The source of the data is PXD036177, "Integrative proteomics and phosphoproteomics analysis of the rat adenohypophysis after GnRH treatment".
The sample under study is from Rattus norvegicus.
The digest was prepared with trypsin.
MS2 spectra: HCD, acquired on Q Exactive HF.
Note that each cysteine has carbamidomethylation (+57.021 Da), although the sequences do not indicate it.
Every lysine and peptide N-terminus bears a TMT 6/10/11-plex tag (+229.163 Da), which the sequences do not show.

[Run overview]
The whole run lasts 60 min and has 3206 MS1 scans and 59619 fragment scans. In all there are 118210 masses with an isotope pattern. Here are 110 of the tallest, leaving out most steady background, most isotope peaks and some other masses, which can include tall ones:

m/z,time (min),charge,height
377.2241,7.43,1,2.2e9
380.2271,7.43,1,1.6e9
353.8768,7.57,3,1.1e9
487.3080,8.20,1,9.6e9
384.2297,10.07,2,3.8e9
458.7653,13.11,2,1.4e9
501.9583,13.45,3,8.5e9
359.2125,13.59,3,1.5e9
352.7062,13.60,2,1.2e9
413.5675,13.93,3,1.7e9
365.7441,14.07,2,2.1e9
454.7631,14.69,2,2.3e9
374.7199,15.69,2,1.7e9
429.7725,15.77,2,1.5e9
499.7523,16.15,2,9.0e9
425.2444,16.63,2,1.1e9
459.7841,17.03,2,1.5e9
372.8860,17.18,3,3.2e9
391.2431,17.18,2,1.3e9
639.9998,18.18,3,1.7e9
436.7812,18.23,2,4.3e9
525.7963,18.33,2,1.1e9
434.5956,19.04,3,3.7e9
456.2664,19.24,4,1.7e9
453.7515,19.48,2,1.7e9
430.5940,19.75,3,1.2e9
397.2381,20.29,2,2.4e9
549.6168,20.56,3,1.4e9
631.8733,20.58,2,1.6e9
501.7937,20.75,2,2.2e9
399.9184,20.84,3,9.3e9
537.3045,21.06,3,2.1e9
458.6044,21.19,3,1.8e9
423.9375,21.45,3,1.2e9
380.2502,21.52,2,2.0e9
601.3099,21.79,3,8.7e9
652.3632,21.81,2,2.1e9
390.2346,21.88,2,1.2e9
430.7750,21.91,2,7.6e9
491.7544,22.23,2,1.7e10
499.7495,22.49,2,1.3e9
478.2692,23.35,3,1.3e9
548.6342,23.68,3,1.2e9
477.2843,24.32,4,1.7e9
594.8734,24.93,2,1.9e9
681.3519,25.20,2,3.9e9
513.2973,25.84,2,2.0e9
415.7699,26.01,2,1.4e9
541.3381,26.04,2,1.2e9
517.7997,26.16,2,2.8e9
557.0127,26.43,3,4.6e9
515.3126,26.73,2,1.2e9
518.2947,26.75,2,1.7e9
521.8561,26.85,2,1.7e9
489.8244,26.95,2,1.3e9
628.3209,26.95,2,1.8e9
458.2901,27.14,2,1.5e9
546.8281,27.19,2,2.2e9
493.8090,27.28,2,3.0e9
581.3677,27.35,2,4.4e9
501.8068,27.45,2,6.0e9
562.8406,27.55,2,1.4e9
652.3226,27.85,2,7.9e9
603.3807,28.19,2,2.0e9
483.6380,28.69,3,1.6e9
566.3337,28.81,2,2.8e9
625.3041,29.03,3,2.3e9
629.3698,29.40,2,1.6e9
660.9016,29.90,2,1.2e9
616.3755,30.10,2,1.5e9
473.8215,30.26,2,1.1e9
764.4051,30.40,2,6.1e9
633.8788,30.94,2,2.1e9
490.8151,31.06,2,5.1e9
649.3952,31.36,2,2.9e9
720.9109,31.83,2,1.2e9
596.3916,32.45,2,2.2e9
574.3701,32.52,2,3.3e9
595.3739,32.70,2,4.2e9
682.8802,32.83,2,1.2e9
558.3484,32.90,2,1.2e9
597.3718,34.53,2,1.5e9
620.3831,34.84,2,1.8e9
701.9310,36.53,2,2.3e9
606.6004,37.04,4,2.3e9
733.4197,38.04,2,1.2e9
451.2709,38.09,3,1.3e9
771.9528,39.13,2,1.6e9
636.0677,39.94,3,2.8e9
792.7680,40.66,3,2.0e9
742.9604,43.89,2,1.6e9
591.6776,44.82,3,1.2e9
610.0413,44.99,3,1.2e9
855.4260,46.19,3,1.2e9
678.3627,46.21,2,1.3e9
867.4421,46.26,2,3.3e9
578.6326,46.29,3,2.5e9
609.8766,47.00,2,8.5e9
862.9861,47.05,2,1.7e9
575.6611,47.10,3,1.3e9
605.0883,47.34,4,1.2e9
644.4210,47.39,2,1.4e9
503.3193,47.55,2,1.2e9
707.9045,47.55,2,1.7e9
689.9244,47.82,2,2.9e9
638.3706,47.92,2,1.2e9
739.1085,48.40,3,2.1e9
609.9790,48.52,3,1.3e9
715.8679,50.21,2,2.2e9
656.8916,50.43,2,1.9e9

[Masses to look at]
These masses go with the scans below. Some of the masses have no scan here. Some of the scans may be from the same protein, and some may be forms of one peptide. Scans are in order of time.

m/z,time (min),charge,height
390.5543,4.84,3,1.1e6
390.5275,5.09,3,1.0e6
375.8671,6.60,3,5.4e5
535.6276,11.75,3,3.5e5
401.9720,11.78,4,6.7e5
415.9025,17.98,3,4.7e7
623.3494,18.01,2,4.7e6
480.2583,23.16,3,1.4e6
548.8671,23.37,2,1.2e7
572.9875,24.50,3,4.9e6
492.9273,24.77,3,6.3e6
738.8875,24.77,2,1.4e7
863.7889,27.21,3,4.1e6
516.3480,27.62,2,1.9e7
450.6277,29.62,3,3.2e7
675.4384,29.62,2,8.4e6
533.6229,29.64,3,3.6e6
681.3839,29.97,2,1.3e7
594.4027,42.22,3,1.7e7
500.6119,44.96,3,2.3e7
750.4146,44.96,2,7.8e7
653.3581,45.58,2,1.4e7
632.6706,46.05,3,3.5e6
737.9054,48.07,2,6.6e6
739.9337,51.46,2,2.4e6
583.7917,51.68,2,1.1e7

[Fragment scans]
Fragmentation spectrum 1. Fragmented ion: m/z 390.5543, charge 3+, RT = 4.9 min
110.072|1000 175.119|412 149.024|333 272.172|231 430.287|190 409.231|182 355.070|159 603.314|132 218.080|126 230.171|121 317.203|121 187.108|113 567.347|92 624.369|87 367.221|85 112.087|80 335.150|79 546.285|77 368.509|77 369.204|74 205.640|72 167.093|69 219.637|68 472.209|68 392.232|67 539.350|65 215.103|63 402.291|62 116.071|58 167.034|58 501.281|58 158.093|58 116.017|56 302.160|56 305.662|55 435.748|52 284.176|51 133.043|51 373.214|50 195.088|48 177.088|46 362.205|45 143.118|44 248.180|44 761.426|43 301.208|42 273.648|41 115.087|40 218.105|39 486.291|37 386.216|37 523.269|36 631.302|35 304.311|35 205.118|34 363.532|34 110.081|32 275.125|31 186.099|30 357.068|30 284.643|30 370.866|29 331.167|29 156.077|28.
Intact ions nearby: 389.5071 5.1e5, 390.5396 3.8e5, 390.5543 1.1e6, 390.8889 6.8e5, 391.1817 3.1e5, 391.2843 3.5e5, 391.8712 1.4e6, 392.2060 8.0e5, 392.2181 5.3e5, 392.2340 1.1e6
Assignments:
mz,ion
110.072,imm H
112.087,imm R-NH3
158.093,y1-NH3
167.093,internal HG-CO
175.119,y1
195.088,internal HG
205.118,y3 2+
230.171,intact tag
272.172,y2
273.648,y4 2+
275.125,internal HH
284.176,b3 2+
302.160,y5 2+
317.203,b1
402.291,a2
409.231,y3
430.287,b2
539.350,a3
546.285,y4
567.347,b3
603.314,y5
624.369,b4
761.426,b5
Best candidate: SLHGHHPR
Chance of being right: 99%
Alternatives: none
Protein: RBR-type E3 ubiquitin transferase (Rnf31, E9PU29)

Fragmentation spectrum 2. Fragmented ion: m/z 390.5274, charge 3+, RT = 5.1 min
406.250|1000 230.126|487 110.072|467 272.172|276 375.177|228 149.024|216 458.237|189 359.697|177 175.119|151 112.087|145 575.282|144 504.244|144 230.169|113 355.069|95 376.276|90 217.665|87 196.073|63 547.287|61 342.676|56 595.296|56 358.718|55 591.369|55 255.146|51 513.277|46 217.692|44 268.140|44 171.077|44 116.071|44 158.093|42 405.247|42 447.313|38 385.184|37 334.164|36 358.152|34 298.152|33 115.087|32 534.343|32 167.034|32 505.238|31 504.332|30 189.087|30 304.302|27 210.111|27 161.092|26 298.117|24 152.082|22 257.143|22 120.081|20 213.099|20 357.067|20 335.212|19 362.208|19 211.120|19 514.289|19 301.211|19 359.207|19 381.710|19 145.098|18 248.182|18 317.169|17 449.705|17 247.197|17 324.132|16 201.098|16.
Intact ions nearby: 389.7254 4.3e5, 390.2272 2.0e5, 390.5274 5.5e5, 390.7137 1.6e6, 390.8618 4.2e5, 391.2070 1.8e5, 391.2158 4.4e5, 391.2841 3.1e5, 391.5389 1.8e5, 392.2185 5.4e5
Assignments:
mz,ion
110.072,imm H
112.087,imm R-NH3
158.093,y1-NH3
175.119,y1
230.169,intact tag
255.146,y2-NH3
272.172,y2
298.152,y5 2+
324.132,internal HGE
362.208,a1
385.184,b5 2+
449.705,b6 2+
458.237,y4
504.244,b2
547.287,a3
575.282,b3
595.296,y5
Best candidate: CNAHGEPR
Chance of being right: 98%
Alternatives: none
Protein: RBR-type E3 ubiquitin transferase (Rnf31, E9PU29)

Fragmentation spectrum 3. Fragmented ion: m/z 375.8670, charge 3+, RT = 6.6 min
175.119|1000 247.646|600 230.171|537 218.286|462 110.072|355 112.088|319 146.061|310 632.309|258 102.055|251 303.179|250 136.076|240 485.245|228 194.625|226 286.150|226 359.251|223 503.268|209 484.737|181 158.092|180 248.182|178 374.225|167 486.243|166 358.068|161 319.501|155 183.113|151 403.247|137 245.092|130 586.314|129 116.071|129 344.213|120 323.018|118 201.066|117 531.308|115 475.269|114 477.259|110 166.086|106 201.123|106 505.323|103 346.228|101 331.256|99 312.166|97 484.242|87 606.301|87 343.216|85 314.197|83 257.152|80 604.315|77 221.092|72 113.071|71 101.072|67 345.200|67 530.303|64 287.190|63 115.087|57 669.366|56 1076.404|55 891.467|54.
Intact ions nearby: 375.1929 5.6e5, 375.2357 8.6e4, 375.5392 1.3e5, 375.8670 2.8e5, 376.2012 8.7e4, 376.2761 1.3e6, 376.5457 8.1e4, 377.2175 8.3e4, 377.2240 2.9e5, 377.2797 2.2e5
Assignments:
mz,ion
102.055,imm E
112.088,imm R-NH3
136.076,imm Y
158.092,y1-NH3
175.119,y1
230.171,intact tag
247.646,y3 2+
287.190,b1
312.166,y4 2+
314.197,y2-NH3
346.228,a2
374.225,b2
475.269,a3
477.259,y3-NH3
503.268,b3
604.315,a4
606.301,y4-NH3
632.309,b4
Best candidate: GSEEYRR
Chance of being right: 80%
Alternatives: none
Protein: Fibrillin-2 (Fbn2, F1M5Q4), if the peptide is right

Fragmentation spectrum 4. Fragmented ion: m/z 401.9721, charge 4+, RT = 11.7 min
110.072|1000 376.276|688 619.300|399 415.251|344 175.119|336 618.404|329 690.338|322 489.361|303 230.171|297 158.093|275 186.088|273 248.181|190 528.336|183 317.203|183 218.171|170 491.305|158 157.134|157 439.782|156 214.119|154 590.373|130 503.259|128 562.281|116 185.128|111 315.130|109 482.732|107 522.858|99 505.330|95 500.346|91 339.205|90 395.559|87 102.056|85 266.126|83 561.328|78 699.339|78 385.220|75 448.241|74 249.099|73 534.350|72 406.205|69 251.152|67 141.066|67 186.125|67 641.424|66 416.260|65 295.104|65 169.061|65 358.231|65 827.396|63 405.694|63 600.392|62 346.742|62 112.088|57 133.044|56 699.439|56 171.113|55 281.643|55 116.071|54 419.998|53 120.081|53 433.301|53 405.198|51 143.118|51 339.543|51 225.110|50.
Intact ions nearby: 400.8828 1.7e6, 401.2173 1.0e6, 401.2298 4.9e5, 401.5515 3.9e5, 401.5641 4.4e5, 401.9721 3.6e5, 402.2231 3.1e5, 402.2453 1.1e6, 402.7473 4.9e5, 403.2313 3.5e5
Assignments:
mz,ion
110.072,imm H
112.088,imm R-NH3
133.044,imm C(cam)
158.093,y1-NH3
175.119,y1
230.171,intact tag
281.643,y4 2+
358.231,b1
385.220,y3-NH3
405.694,y6-NH3 2+
415.251,b2
482.732,y7 2+
500.346,a3
528.336,b3
562.281,y4
641.424,b4
699.339,y5
827.396,y6
Best candidate: QGLIHQHCQVR
Chance of being right: 99%
Alternatives: none
Protein: tRNA (32-2'-O)-methyltransferase regulator THADA (Thada, A0ABK0L617)

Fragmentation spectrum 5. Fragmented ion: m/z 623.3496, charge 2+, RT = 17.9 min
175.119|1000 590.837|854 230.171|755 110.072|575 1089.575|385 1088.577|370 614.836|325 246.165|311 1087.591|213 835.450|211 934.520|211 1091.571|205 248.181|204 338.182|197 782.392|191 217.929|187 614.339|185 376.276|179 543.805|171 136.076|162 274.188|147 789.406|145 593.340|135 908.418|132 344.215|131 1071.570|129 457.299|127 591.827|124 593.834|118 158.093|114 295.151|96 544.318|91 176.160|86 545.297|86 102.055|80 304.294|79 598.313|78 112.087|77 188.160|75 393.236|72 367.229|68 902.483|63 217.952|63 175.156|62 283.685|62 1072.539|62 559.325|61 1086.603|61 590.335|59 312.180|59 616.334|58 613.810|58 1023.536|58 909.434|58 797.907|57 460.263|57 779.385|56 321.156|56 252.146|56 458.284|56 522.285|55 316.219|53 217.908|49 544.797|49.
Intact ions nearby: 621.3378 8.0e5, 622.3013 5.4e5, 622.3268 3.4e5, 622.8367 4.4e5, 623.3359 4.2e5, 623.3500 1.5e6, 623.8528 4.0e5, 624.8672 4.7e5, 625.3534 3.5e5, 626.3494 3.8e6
Assignments:
mz,ion
110.072,imm H
112.087,imm R-NH3
136.076,imm Y
158.093,y1-NH3
175.119,y1
230.171,intact tag
295.151,y2-NH3
312.180,y2
316.219,a1
344.215,b1
393.236,y3-H2O
457.299,b2
522.285,y4-NH3
614.339,precursor-H2O 2+
614.836,precursor-NH3 2+
789.406,y6
835.450,b5
902.483,y7
934.520,b6
1071.570,b7
Best candidate: NLSYQVHR
Chance of being right: 95%
Alternatives: none
Protein: Catenin delta 1 (Ctnnd1, A0ABK0LIE1)

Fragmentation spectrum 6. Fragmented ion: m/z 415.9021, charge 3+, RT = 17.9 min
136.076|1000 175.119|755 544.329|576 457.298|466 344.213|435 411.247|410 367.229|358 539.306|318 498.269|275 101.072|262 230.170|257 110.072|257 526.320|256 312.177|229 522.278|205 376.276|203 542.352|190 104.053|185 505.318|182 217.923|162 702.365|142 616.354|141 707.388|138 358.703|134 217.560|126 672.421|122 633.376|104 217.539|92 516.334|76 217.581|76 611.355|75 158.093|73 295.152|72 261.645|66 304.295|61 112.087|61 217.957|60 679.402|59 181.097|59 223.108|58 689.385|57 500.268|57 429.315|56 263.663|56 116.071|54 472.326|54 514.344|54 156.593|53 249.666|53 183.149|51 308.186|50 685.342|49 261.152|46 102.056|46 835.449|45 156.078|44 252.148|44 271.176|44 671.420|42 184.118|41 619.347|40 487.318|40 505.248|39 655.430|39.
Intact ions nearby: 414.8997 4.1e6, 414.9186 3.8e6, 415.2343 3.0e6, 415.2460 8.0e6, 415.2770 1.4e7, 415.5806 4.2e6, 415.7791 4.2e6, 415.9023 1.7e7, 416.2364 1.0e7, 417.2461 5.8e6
The same neutral mass as scan 5, in a different charge state and at about the same time. Shared peaks include that scan's b1, b2, b5, y1 and y2.
Assignments:
mz,ion
101.072,imm Q
110.072,imm H
112.087,imm R-NH3
136.076,imm Y
156.593,y2 2+
158.093,y1-NH3
175.119,y1
230.170,intact tag
261.645,y4-NH3 2+
295.152,y2-NH3
312.177,y2
344.213,b1
411.247,y3
457.298,b2
516.334,a3
522.278,y4-NH3
526.320,b3-H2O
539.306,y4
544.329,b3
679.402,a4
685.342,y5-NH3
689.385,b4-H2O
702.365,y5
707.388,b4
835.449,b5
Best candidate: NLSYQVHR
Chance of being right: 99%
Alternatives: none
Protein: Catenin delta 1 (Ctnnd1, A0ABK0LIE1)

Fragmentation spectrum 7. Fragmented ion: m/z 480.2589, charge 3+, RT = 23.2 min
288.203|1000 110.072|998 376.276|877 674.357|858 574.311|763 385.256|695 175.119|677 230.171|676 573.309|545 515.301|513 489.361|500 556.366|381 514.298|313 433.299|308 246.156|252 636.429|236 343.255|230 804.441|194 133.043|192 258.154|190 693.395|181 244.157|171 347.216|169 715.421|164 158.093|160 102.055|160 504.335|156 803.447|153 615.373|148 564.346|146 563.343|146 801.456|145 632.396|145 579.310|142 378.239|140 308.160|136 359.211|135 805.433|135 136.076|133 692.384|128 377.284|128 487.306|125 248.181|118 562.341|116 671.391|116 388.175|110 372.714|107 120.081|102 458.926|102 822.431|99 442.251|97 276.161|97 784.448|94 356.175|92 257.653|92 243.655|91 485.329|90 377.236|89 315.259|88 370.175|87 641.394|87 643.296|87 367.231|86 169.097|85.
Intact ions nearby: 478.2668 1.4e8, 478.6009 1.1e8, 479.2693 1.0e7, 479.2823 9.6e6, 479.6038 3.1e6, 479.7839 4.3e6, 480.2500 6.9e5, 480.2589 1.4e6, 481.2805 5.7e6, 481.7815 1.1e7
Assignments:
mz,ion
102.055,imm E
110.072,imm H
120.081,imm F
133.043,imm C(cam)
230.171,intact tag
376.276,y1
442.251,b2-CH4SO
458.926,precursor-CH4SO 3+
489.361,y2
579.310,b3-CH4SO
636.429,y3
643.296,b3
Best candidate: M[Oxidation]EHCFLK
Chance of being right: 95%
Alternatives: none
Protein: Fibrillin-2 (Fbn2, F1M5Q4)

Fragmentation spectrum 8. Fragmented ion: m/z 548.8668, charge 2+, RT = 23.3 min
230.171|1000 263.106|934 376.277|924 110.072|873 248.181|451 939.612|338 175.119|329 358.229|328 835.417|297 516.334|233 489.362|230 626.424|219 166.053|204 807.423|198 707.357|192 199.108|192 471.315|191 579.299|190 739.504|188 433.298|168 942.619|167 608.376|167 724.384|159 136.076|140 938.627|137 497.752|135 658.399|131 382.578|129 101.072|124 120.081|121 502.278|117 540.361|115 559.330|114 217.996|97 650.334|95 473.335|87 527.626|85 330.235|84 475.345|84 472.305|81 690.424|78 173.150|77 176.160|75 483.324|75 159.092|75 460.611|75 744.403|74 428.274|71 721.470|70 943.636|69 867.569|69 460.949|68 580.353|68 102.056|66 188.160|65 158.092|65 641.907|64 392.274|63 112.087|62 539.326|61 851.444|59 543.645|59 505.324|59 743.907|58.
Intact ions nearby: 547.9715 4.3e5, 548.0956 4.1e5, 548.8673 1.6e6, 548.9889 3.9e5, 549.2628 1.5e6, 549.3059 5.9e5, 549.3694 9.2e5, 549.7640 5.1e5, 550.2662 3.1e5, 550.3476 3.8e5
Assignments: -
Best candidate: no reliable match

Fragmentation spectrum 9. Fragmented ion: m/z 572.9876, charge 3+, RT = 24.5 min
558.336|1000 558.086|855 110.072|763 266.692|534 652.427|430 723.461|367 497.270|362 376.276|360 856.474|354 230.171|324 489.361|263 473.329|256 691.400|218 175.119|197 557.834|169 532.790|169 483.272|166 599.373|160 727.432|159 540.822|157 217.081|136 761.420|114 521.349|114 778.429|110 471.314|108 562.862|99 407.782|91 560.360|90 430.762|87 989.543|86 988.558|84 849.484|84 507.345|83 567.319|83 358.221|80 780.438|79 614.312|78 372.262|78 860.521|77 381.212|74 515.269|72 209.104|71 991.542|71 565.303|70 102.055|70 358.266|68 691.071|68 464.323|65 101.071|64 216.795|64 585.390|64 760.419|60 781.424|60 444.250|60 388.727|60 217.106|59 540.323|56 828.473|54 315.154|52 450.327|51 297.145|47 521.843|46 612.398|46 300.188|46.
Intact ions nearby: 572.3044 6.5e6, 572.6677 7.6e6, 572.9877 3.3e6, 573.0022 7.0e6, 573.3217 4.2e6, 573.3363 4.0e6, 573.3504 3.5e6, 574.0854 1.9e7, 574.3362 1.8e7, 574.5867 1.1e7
Assignments:
mz,ion
101.071,imm Q
110.072,imm H
230.171,intact tag
358.266,y1-H2O
376.276,y1
473.329,y2
515.269,b7 2+
560.360,y3
691.400,b4
760.419,b5-H2O
778.429,b5
Best candidate: FNLSSHNQSPK
Chance of being right: 99%
Alternatives: none
Protein: Anaphase-promoting complex subunit 1 (Anapc1, A6HQ36)

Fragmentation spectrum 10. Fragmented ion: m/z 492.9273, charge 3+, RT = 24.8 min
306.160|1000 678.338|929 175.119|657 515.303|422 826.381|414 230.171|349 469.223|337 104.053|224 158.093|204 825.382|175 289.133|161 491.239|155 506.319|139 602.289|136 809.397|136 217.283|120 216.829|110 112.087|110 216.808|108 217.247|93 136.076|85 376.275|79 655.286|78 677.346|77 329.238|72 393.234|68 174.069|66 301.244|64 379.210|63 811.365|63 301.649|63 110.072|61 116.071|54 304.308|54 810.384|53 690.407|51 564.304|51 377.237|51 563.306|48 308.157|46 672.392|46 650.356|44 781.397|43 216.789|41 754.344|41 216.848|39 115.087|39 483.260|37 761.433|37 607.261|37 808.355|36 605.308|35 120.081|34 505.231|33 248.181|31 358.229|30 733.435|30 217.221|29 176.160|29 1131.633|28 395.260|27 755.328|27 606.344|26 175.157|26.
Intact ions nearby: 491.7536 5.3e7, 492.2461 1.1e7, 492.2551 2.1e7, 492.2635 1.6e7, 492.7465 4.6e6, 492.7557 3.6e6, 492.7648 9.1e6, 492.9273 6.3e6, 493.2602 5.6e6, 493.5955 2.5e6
Assignments:
mz,ion
112.087,imm R-NH3
136.076,imm Y
158.093,y1-NH3
175.119,y1
230.171,intact tag
301.649,y5 2+
393.234,b1
505.231,y4
506.319,b2
602.289,y5
672.392,b4-H2O
690.407,b4
761.433,b5
Best candidate: YLPSANPSENR
Chance of being right: 99%
Alternatives: none
Protein: Rho-associated protein kinase 1 (Rock1, Q63644)

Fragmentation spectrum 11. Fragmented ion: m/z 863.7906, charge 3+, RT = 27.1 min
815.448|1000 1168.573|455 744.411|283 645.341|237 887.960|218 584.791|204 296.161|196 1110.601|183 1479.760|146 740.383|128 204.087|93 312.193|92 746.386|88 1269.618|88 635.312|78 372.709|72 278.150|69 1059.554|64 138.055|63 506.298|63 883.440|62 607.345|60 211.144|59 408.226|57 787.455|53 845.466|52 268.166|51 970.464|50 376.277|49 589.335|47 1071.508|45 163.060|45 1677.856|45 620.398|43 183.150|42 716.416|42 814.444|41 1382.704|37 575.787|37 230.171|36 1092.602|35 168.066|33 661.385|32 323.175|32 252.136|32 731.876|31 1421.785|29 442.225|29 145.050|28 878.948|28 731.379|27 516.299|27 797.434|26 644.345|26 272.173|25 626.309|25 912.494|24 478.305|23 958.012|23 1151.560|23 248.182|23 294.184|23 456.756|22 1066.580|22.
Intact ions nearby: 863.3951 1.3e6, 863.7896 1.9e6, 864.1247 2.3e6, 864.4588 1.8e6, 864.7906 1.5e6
Assignments:
mz,ion
183.150,internal PL-CO
211.144,internal PL
230.171,intact tag
268.166,internal VAP
272.173,y2
278.150,internal PPT-H2O
294.184,internal TPL-H2O
296.161,internal PPT
312.193,internal TPL
442.225,y8 2+
506.298,internal PPTPL
516.299,b3
575.787,y11-H2O 2+
584.791,y11 2+
607.345,internal PPTPLT
626.309,y12-H2O 2+
635.312,y12 2+
645.341,b4
716.416,a5
731.379,y14-H2O 2+
731.876,y14-NH3 2+
740.383,y14 2+
744.411,b5
746.386,y7
787.455,a6
797.434,b6-H2O
815.448,b6
878.948,y17-H2O 2+
883.440,y8
887.960,y17 2+
912.494,b7
970.464,y9
1110.601,b9
1168.573,y11
1269.618,y12
1382.704,y13
1421.785,b12
1479.760,y14
1677.856,y16
Best candidate: GTQEVAPPTPLTPTSHTANTSPR
Chance of being right: 90%
Alternatives: GTQEVAPPTPLTPTSHATNTSPR (prob. 5%)
The peaks leave doubt about the order of one residue pair.
Protein: Casein kinase I isoform delta (Csnk1d, Q06486)

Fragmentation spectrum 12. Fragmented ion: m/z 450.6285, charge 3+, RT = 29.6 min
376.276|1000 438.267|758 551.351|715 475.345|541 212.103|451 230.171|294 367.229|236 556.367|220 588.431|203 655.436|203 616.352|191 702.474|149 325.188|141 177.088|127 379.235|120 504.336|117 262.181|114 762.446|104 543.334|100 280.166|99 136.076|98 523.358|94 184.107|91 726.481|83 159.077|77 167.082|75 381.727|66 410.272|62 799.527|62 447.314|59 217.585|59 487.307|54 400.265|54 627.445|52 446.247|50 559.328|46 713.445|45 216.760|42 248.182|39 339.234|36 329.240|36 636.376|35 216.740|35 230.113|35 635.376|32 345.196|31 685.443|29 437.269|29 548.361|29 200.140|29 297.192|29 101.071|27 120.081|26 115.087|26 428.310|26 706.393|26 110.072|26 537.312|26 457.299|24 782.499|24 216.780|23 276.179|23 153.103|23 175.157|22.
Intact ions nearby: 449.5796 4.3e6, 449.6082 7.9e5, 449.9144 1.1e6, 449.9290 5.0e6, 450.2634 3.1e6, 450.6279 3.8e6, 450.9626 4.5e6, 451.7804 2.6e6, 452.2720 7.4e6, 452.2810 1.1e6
Assignments:
mz,ion
110.072,imm H
184.107,internal PN-CO
212.103,internal PN
230.171,intact tag
276.179,b3 2+
325.188,internal IPN
339.234,a1
367.229,b1
376.276,y1
381.727,b5 2+
400.265,y5 2+
410.272,a2
438.267,b2
475.345,y2
523.358,a3
551.351,b3
588.431,y3
685.443,y4-NH3
702.474,y4
762.446,b5
782.499,y5-NH3
799.527,y5
Best candidate: HAIPNLVK
Chance of being right: 99%
Alternatives: none
Protein: Catenin delta 1 (Ctnnd1, A0ABK0LIE1)

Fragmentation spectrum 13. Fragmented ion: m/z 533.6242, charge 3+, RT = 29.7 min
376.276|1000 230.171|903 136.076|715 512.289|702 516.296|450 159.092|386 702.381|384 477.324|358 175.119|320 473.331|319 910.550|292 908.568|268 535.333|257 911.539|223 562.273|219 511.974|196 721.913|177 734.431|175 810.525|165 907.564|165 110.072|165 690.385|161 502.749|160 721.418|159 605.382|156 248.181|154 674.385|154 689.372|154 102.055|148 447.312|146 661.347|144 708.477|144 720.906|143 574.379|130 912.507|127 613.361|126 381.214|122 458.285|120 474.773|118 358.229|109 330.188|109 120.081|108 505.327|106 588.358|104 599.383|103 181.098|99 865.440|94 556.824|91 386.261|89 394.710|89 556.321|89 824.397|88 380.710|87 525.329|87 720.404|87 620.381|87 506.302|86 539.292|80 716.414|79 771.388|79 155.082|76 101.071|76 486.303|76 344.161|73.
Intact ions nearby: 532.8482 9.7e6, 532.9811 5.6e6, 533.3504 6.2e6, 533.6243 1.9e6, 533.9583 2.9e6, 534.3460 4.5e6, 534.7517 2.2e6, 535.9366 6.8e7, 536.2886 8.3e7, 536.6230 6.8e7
Assignments:
mz,ion
101.071,imm Q
102.055,imm E
136.076,imm Y
159.092,imm W
230.171,intact tag
376.276,y1
477.324,y2
516.296,b3
588.358,y3-NH3
605.382,y3
674.385,a4
702.381,b4
716.414,y4-H2O
734.431,y4
865.440,b5
Best candidate: GTQWYEQTK
Chance of being right: 99%
Alternatives: none
Protein: Anaphase-promoting complex subunit 1 (Anapc1, A6HQ36)

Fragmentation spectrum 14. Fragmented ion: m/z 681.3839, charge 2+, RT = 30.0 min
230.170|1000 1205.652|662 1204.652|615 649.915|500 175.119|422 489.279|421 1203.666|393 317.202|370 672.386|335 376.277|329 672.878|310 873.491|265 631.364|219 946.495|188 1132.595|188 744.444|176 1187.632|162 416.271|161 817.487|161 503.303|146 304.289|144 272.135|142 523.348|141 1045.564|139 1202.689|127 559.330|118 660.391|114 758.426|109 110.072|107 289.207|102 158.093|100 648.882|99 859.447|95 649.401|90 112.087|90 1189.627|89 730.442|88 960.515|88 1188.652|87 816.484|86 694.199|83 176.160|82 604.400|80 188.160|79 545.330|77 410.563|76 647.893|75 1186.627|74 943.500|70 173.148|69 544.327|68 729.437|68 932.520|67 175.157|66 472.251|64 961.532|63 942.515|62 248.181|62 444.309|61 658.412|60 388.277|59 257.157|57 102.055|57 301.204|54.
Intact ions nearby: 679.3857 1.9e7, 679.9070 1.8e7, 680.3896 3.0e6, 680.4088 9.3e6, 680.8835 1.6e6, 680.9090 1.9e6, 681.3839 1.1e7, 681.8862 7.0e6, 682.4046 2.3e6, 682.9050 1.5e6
Assignments:
mz,ion
102.055,imm E
112.087,imm R-NH3
158.093,y1-NH3
175.119,y1
230.170,intact tag
272.135,y2-NH3
289.207,a1
317.202,b1
388.277,a2
416.271,b2
472.251,y4-NH3
489.279,y4
503.303,b3
631.364,b4
672.386,precursor-H2O 2+
672.878,precursor-NH3 2+
744.444,b5
873.491,b6
932.520,a7
942.515,b7-H2O
943.500,b7-NH3
946.495,y8
960.515,b7
1045.564,y9
1187.632,b9
Best candidate: SVSQLESLNR
Chance of being right: 99%
Alternatives: none
Protein: Rho-associated protein kinase 1 (Rock1, Q63644)

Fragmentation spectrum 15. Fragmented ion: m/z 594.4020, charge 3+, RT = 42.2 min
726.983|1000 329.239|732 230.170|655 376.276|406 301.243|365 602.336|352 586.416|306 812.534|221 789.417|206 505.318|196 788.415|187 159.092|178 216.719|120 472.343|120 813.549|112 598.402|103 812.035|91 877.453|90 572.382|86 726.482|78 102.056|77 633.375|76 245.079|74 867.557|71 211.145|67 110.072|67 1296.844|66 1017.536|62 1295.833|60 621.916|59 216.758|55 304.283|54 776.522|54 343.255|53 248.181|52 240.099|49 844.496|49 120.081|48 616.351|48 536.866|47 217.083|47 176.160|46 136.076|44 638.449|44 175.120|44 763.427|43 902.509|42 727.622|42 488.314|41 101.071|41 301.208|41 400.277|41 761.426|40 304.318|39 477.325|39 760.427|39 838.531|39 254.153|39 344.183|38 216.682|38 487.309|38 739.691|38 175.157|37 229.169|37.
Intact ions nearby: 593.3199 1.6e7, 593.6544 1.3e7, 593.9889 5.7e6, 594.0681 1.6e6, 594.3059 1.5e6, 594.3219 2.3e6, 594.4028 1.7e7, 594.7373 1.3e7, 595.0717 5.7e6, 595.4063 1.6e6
Assignments:
mz,ion
102.056,imm E
211.145,internal PL
230.170,intact tag
301.243,a1
329.239,b1
376.276,y1
472.343,y4 2+
487.309,internal EK
536.866,y5 2+
572.382,y6 2+
586.416,y3
598.402,b7 2+
621.916,y7 2+
638.449,b4
726.983,y9 2+
838.531,b6
867.557,internal PLVAEK
Best candidate: VPLVAEKPLK
Chance of being right: 99%
Alternatives: none
Protein: Glycine--tRNA ligase (Gars1, Q5I0G4)

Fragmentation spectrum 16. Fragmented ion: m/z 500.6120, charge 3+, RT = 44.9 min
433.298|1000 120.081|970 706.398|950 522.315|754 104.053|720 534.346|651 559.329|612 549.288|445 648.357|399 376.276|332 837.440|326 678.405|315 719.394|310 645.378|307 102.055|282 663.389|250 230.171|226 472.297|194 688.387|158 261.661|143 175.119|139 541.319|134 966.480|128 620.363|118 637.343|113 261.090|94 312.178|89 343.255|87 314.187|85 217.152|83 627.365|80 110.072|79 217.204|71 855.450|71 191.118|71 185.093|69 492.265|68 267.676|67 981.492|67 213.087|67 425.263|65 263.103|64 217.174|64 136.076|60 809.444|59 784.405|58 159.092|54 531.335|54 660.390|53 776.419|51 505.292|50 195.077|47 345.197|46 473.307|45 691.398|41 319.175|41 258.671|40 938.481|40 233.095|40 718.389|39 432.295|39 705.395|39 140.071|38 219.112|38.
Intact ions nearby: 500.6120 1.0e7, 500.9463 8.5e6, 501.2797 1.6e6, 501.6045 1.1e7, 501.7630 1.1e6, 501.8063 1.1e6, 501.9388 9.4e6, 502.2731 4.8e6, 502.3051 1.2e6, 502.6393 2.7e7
Assignments:
mz,ion
102.055,imm E
104.053,imm M
120.081,imm F
217.152,y2 2+
230.171,intact tag
233.095,internal ME-CO
258.671,y3-H2O 2+
261.090,internal ME
267.676,y3 2+
343.255,b1
376.276,y1
433.298,y2
472.297,b2
531.335,a3
534.346,y3
541.319,b3-H2O
559.329,b3
645.378,y4-H2O
663.389,y4
678.405,a4
688.387,b4-H2O
706.398,b4
776.419,y5-H2O
809.444,a5
837.440,b5
938.481,a6
966.480,b6
Best candidate: LESFMETGK
Chance of being right: 99%
Alternatives: none
Protein: Interferon-inducible double-stranded RNA-dependent protein kinase activator A (Prkra, Q4V8C7)
Probably co-isolated: DFGVAFDPLHR/3 at m/z 501.60, with y1 175.119, y2 312.178, y3 425.263, b2 492.265, y4 522.315, b3 549.288, y5 637.343, b4 648.357, b5 719.394, y7 855.450, b7 981.492

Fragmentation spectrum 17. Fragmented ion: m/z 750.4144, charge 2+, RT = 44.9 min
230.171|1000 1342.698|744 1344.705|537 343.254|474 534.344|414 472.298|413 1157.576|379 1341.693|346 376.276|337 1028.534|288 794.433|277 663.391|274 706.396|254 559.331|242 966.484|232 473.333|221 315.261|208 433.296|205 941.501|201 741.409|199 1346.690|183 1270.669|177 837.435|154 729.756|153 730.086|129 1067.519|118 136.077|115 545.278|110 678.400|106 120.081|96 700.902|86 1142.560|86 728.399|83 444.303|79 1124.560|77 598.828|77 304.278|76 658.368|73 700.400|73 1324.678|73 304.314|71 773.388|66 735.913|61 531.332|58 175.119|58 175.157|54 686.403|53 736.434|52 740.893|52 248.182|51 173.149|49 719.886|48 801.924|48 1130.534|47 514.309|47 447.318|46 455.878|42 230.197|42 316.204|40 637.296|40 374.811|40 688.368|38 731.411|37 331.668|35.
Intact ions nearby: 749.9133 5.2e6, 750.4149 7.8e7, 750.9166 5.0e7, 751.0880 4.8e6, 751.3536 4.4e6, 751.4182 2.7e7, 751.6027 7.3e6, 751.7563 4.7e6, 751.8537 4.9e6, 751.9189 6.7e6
Same neutral mass as scan 16, at another charge and at about the same time. The peaks in common include scan 16's b3, b4, b5, b6, y1, y2, y3 and y4.
Assignments:
mz,ion
120.081,imm F
230.171,intact tag
315.261,a1
343.254,b1
376.276,y1
433.296,y2
444.303,a2
472.298,b2
531.332,a3
534.344,y3
559.331,b3
663.391,y4
678.400,a4
706.396,b4
741.409,precursor-H2O 2+
794.433,y5
837.435,b5
941.501,y6
966.484,b6
1028.534,y7
1067.519,b7
1124.560,b8
1157.576,y8
Best candidate: LESFMETGK
Chance of being right: 99%
Alternatives: none
Protein: Interferon-inducible double-stranded RNA-dependent protein kinase activator A (Prkra, Q4V8C7)

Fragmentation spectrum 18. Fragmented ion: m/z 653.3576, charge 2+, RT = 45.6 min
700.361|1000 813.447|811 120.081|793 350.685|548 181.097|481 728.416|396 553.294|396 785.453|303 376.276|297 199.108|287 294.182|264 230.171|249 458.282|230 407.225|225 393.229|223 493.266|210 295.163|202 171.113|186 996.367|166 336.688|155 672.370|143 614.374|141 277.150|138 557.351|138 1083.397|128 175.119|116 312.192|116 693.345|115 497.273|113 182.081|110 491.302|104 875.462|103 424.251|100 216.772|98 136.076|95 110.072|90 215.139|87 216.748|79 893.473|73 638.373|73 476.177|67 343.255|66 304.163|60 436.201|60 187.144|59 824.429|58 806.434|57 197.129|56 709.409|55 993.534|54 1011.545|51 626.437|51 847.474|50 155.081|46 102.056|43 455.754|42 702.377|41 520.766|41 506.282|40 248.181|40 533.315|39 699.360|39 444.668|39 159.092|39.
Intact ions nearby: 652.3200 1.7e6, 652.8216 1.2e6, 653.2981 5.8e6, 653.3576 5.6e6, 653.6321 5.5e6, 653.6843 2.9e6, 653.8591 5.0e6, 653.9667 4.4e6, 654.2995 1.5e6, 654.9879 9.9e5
Assignments:
mz,ion
102.056,imm E
110.072,imm H
120.081,imm F
136.076,imm Y
171.113,internal PT-CO
181.097,internal PT-H2O
182.081,y1
187.144,internal TL-CO
197.129,internal TL-H2O
199.108,internal PT
215.139,internal TL
230.171,intact tag
294.182,internal IPT-H2O
295.163,y2
312.192,internal IPT
350.685,b4 2+
407.225,b5 2+
424.251,b2
455.754,b6 2+
493.266,y4
497.273,b7-H2O 2+
506.282,b7 2+
553.294,b3
672.370,a4
700.361,b4
785.453,a5
813.447,b5
993.534,b7-H2O
1011.545,b7
Best candidate: GHEFIPTLY
Chance of being right: 99%
Alternatives: none
Protein: Rho-associated protein kinase 1 (Rock1, Q63644) (or a close relative)

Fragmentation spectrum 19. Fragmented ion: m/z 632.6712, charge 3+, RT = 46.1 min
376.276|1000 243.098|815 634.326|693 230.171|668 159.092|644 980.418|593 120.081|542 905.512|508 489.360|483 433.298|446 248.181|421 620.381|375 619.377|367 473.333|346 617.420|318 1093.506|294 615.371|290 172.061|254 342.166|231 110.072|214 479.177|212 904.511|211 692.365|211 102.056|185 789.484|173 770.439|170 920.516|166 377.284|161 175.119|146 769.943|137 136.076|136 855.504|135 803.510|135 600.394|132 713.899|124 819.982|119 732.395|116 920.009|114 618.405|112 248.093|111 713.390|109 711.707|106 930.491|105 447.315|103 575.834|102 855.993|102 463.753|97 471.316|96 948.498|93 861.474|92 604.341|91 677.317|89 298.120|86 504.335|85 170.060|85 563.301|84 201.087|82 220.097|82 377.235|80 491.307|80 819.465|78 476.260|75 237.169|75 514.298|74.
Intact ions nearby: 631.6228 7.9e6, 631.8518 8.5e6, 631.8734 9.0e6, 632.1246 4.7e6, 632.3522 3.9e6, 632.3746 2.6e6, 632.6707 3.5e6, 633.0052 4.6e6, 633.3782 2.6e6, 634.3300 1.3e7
Assignments:
mz,ion
159.092,imm W
230.171,intact tag
376.276,y1
489.360,y2
600.394,y3-NH3
617.420,y3
677.317,b4
803.510,y4
948.498,precursor 2+
980.418,b7
1093.506,b8
Best candidate: DMSNTSDLWQIK
Chance of being right: 99%
Alternatives: none
Protein: Anaphase-promoting complex subunit 1 (Anapc1, A6HQ36)

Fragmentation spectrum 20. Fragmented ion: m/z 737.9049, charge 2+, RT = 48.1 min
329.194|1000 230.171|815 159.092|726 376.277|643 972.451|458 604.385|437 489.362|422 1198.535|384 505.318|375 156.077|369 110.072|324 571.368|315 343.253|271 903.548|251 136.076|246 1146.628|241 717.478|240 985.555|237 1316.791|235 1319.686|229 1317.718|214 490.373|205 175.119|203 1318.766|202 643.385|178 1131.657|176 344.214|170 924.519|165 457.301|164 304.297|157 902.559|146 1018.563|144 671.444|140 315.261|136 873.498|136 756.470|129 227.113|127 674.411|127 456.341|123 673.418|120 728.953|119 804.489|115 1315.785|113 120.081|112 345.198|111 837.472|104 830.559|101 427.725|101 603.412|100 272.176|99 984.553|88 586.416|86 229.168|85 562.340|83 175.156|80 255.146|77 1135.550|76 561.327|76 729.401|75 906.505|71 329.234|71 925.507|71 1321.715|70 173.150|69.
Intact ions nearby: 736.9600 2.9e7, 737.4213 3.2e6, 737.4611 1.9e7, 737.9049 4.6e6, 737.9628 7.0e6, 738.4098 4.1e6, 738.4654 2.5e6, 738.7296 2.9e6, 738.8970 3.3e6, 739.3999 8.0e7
Assignments:
mz,ion
120.081,imm F
159.092,imm W
175.119,y1
230.171,intact tag
255.146,y2-NH3
272.176,y2
329.194,y3
344.214,b1
457.301,b2
643.385,b3
729.401,precursor-NH3 2+
756.470,b4
903.548,b5
1146.628,b7
Best candidate: NLWLFQDGPR
Chance of being right: 99%
Alternatives: none
Protein: Plexin-B1 (Plxnb1, D3ZDX5)

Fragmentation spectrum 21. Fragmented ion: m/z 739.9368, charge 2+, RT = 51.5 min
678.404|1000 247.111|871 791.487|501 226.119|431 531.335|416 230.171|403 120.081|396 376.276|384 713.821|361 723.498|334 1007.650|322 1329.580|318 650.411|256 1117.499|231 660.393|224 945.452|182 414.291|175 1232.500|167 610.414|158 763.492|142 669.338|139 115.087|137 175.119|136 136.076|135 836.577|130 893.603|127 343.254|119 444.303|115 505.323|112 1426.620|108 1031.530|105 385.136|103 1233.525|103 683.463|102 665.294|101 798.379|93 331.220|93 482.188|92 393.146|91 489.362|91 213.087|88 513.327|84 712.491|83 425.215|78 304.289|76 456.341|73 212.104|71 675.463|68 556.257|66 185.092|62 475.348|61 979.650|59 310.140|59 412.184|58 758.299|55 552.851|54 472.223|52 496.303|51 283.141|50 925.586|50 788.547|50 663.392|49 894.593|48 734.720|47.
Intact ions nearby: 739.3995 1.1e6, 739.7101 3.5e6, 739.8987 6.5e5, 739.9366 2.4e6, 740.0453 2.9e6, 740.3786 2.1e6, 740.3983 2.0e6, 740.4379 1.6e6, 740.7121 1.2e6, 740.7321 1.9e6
Assignments:
mz,ion
230.171,intact tag
247.111,y2
343.254,b1
414.291,b2
472.223,y4
610.414,b4
723.498,b5
836.577,b6
893.603,b7
979.650,a8
1007.650,b8
Best candidate: LAPVLLGNPQPM
Chance of being right: 99%
Alternatives: none
Protein: Anaphase-promoting complex subunit 1 (Anapc1, A6HQ36)

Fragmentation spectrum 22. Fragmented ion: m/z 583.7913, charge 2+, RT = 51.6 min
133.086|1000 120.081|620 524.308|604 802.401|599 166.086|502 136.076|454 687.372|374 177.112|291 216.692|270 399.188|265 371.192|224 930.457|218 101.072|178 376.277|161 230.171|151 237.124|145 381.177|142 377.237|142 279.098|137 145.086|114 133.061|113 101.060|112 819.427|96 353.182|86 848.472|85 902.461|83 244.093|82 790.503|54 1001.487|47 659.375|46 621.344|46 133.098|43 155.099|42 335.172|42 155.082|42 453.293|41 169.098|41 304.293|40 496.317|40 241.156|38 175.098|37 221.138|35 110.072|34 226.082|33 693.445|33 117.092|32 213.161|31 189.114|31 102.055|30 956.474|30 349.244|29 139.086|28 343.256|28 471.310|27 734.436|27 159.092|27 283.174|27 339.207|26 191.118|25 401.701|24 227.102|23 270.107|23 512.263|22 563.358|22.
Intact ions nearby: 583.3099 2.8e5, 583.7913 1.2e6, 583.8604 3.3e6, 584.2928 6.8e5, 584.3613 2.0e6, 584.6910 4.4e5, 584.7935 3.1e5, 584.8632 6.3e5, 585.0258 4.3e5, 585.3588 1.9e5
Assignments:
mz,ion
101.072,imm Q
120.081,imm F
136.076,imm Y
166.086,y1
230.171,intact tag
237.124,y2
244.093,internal DQ
279.098,internal YD
349.244,a1
377.237,b1
496.317,a2
524.308,b2
659.375,a3
687.372,b3
802.401,b4
902.461,a5
930.457,b5
1001.487,b6
Best candidate: FFYDQAF
Chance of being right: 98%
Alternatives: none
Protein: Glycine--tRNA ligase (Gars1, Q5I0G4)

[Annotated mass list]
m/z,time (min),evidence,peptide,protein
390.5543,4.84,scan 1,SLHGHHPR,Rnf31
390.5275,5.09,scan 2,CNAHGEPR,Rnf31
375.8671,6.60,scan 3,GSEEYRR (uncertain),"Fbn2, if the peptide is right"
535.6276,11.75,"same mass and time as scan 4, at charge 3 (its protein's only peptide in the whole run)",QGLIHQHCQVR,Thada (rests on one peptide)
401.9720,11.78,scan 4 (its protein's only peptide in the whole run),QGLIHQHCQVR,Thada (rests on one peptide)
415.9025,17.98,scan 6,NLSYQVHR,Ctnnd1
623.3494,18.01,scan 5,NLSYQVHR,Ctnnd1
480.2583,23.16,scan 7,M[Oxidation]EHCFLK,Fbn2
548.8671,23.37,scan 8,no label,-
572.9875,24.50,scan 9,FNLSSHNQSPK,Anapc1
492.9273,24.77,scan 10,YLPSANPSENR,Rock1
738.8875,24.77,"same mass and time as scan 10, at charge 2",YLPSANPSENR,Rock1
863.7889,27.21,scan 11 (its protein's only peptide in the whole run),GTQEVAPPTPLTPTSHTANTSPR,Csnk1d (rests on one peptide)
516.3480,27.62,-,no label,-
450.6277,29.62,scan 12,HAIPNLVK,Ctnnd1
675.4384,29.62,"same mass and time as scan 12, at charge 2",HAIPNLVK,Ctnnd1
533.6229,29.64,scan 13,GTQWYEQTK,Anapc1
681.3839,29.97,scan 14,SVSQLESLNR,Rock1
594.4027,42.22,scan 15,VPLVAEKPLK,Gars1
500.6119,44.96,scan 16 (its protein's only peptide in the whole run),LESFMETGK,Prkra (rests on one peptide)
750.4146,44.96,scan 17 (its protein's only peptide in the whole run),LESFMETGK,Prkra (rests on one peptide)
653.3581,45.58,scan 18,GHEFIPTLY,Rock1 (or a close relative)
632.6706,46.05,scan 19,DMSNTSDLWQIK,Anapc1
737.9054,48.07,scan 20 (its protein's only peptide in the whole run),NLWLFQDGPR,Plxnb1 (rests on one peptide)
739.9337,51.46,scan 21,LAPVLLGNPQPM,Anapc1
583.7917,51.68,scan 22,FFYDQAF,Gars1

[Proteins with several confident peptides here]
- Scans 1 and 2: 2 peptides of RBR-type E3 ubiquitin transferase (Rnf31, E9PU29). These scans cover residues 58-65 and 911-918 of its 1062 residues.
- Scans 5, 6 and 12: 2 peptides of Catenin delta 1 (Ctnnd1, A0ABK0LIE1). These scans cover residues 585-592 and 750-757 of its 967 residues.
- Scans 9, 13, 19 and 21: 4 peptides of Anaphase-promoting complex subunit 1 (Anapc1, A6HQ36). These scans cover residues 369-379, 1640-1648, 1804-1815 and 1931-1942 of its 1944 residues.
- Scans 10, 14 and 18: 3 peptides of Rho-associated protein kinase 1 (Rock1, Q63644). These scans cover residues 405-415, 574-583 and 1243-1251 of its 1369 residues. 1 of the peptides could also come from a close relative.
- Scans 15 and 22: 2 peptides of Glycine--tRNA ligase (Gars1, Q5I0G4). These scans cover residues 121-127 and 467-476 of its 728 residues.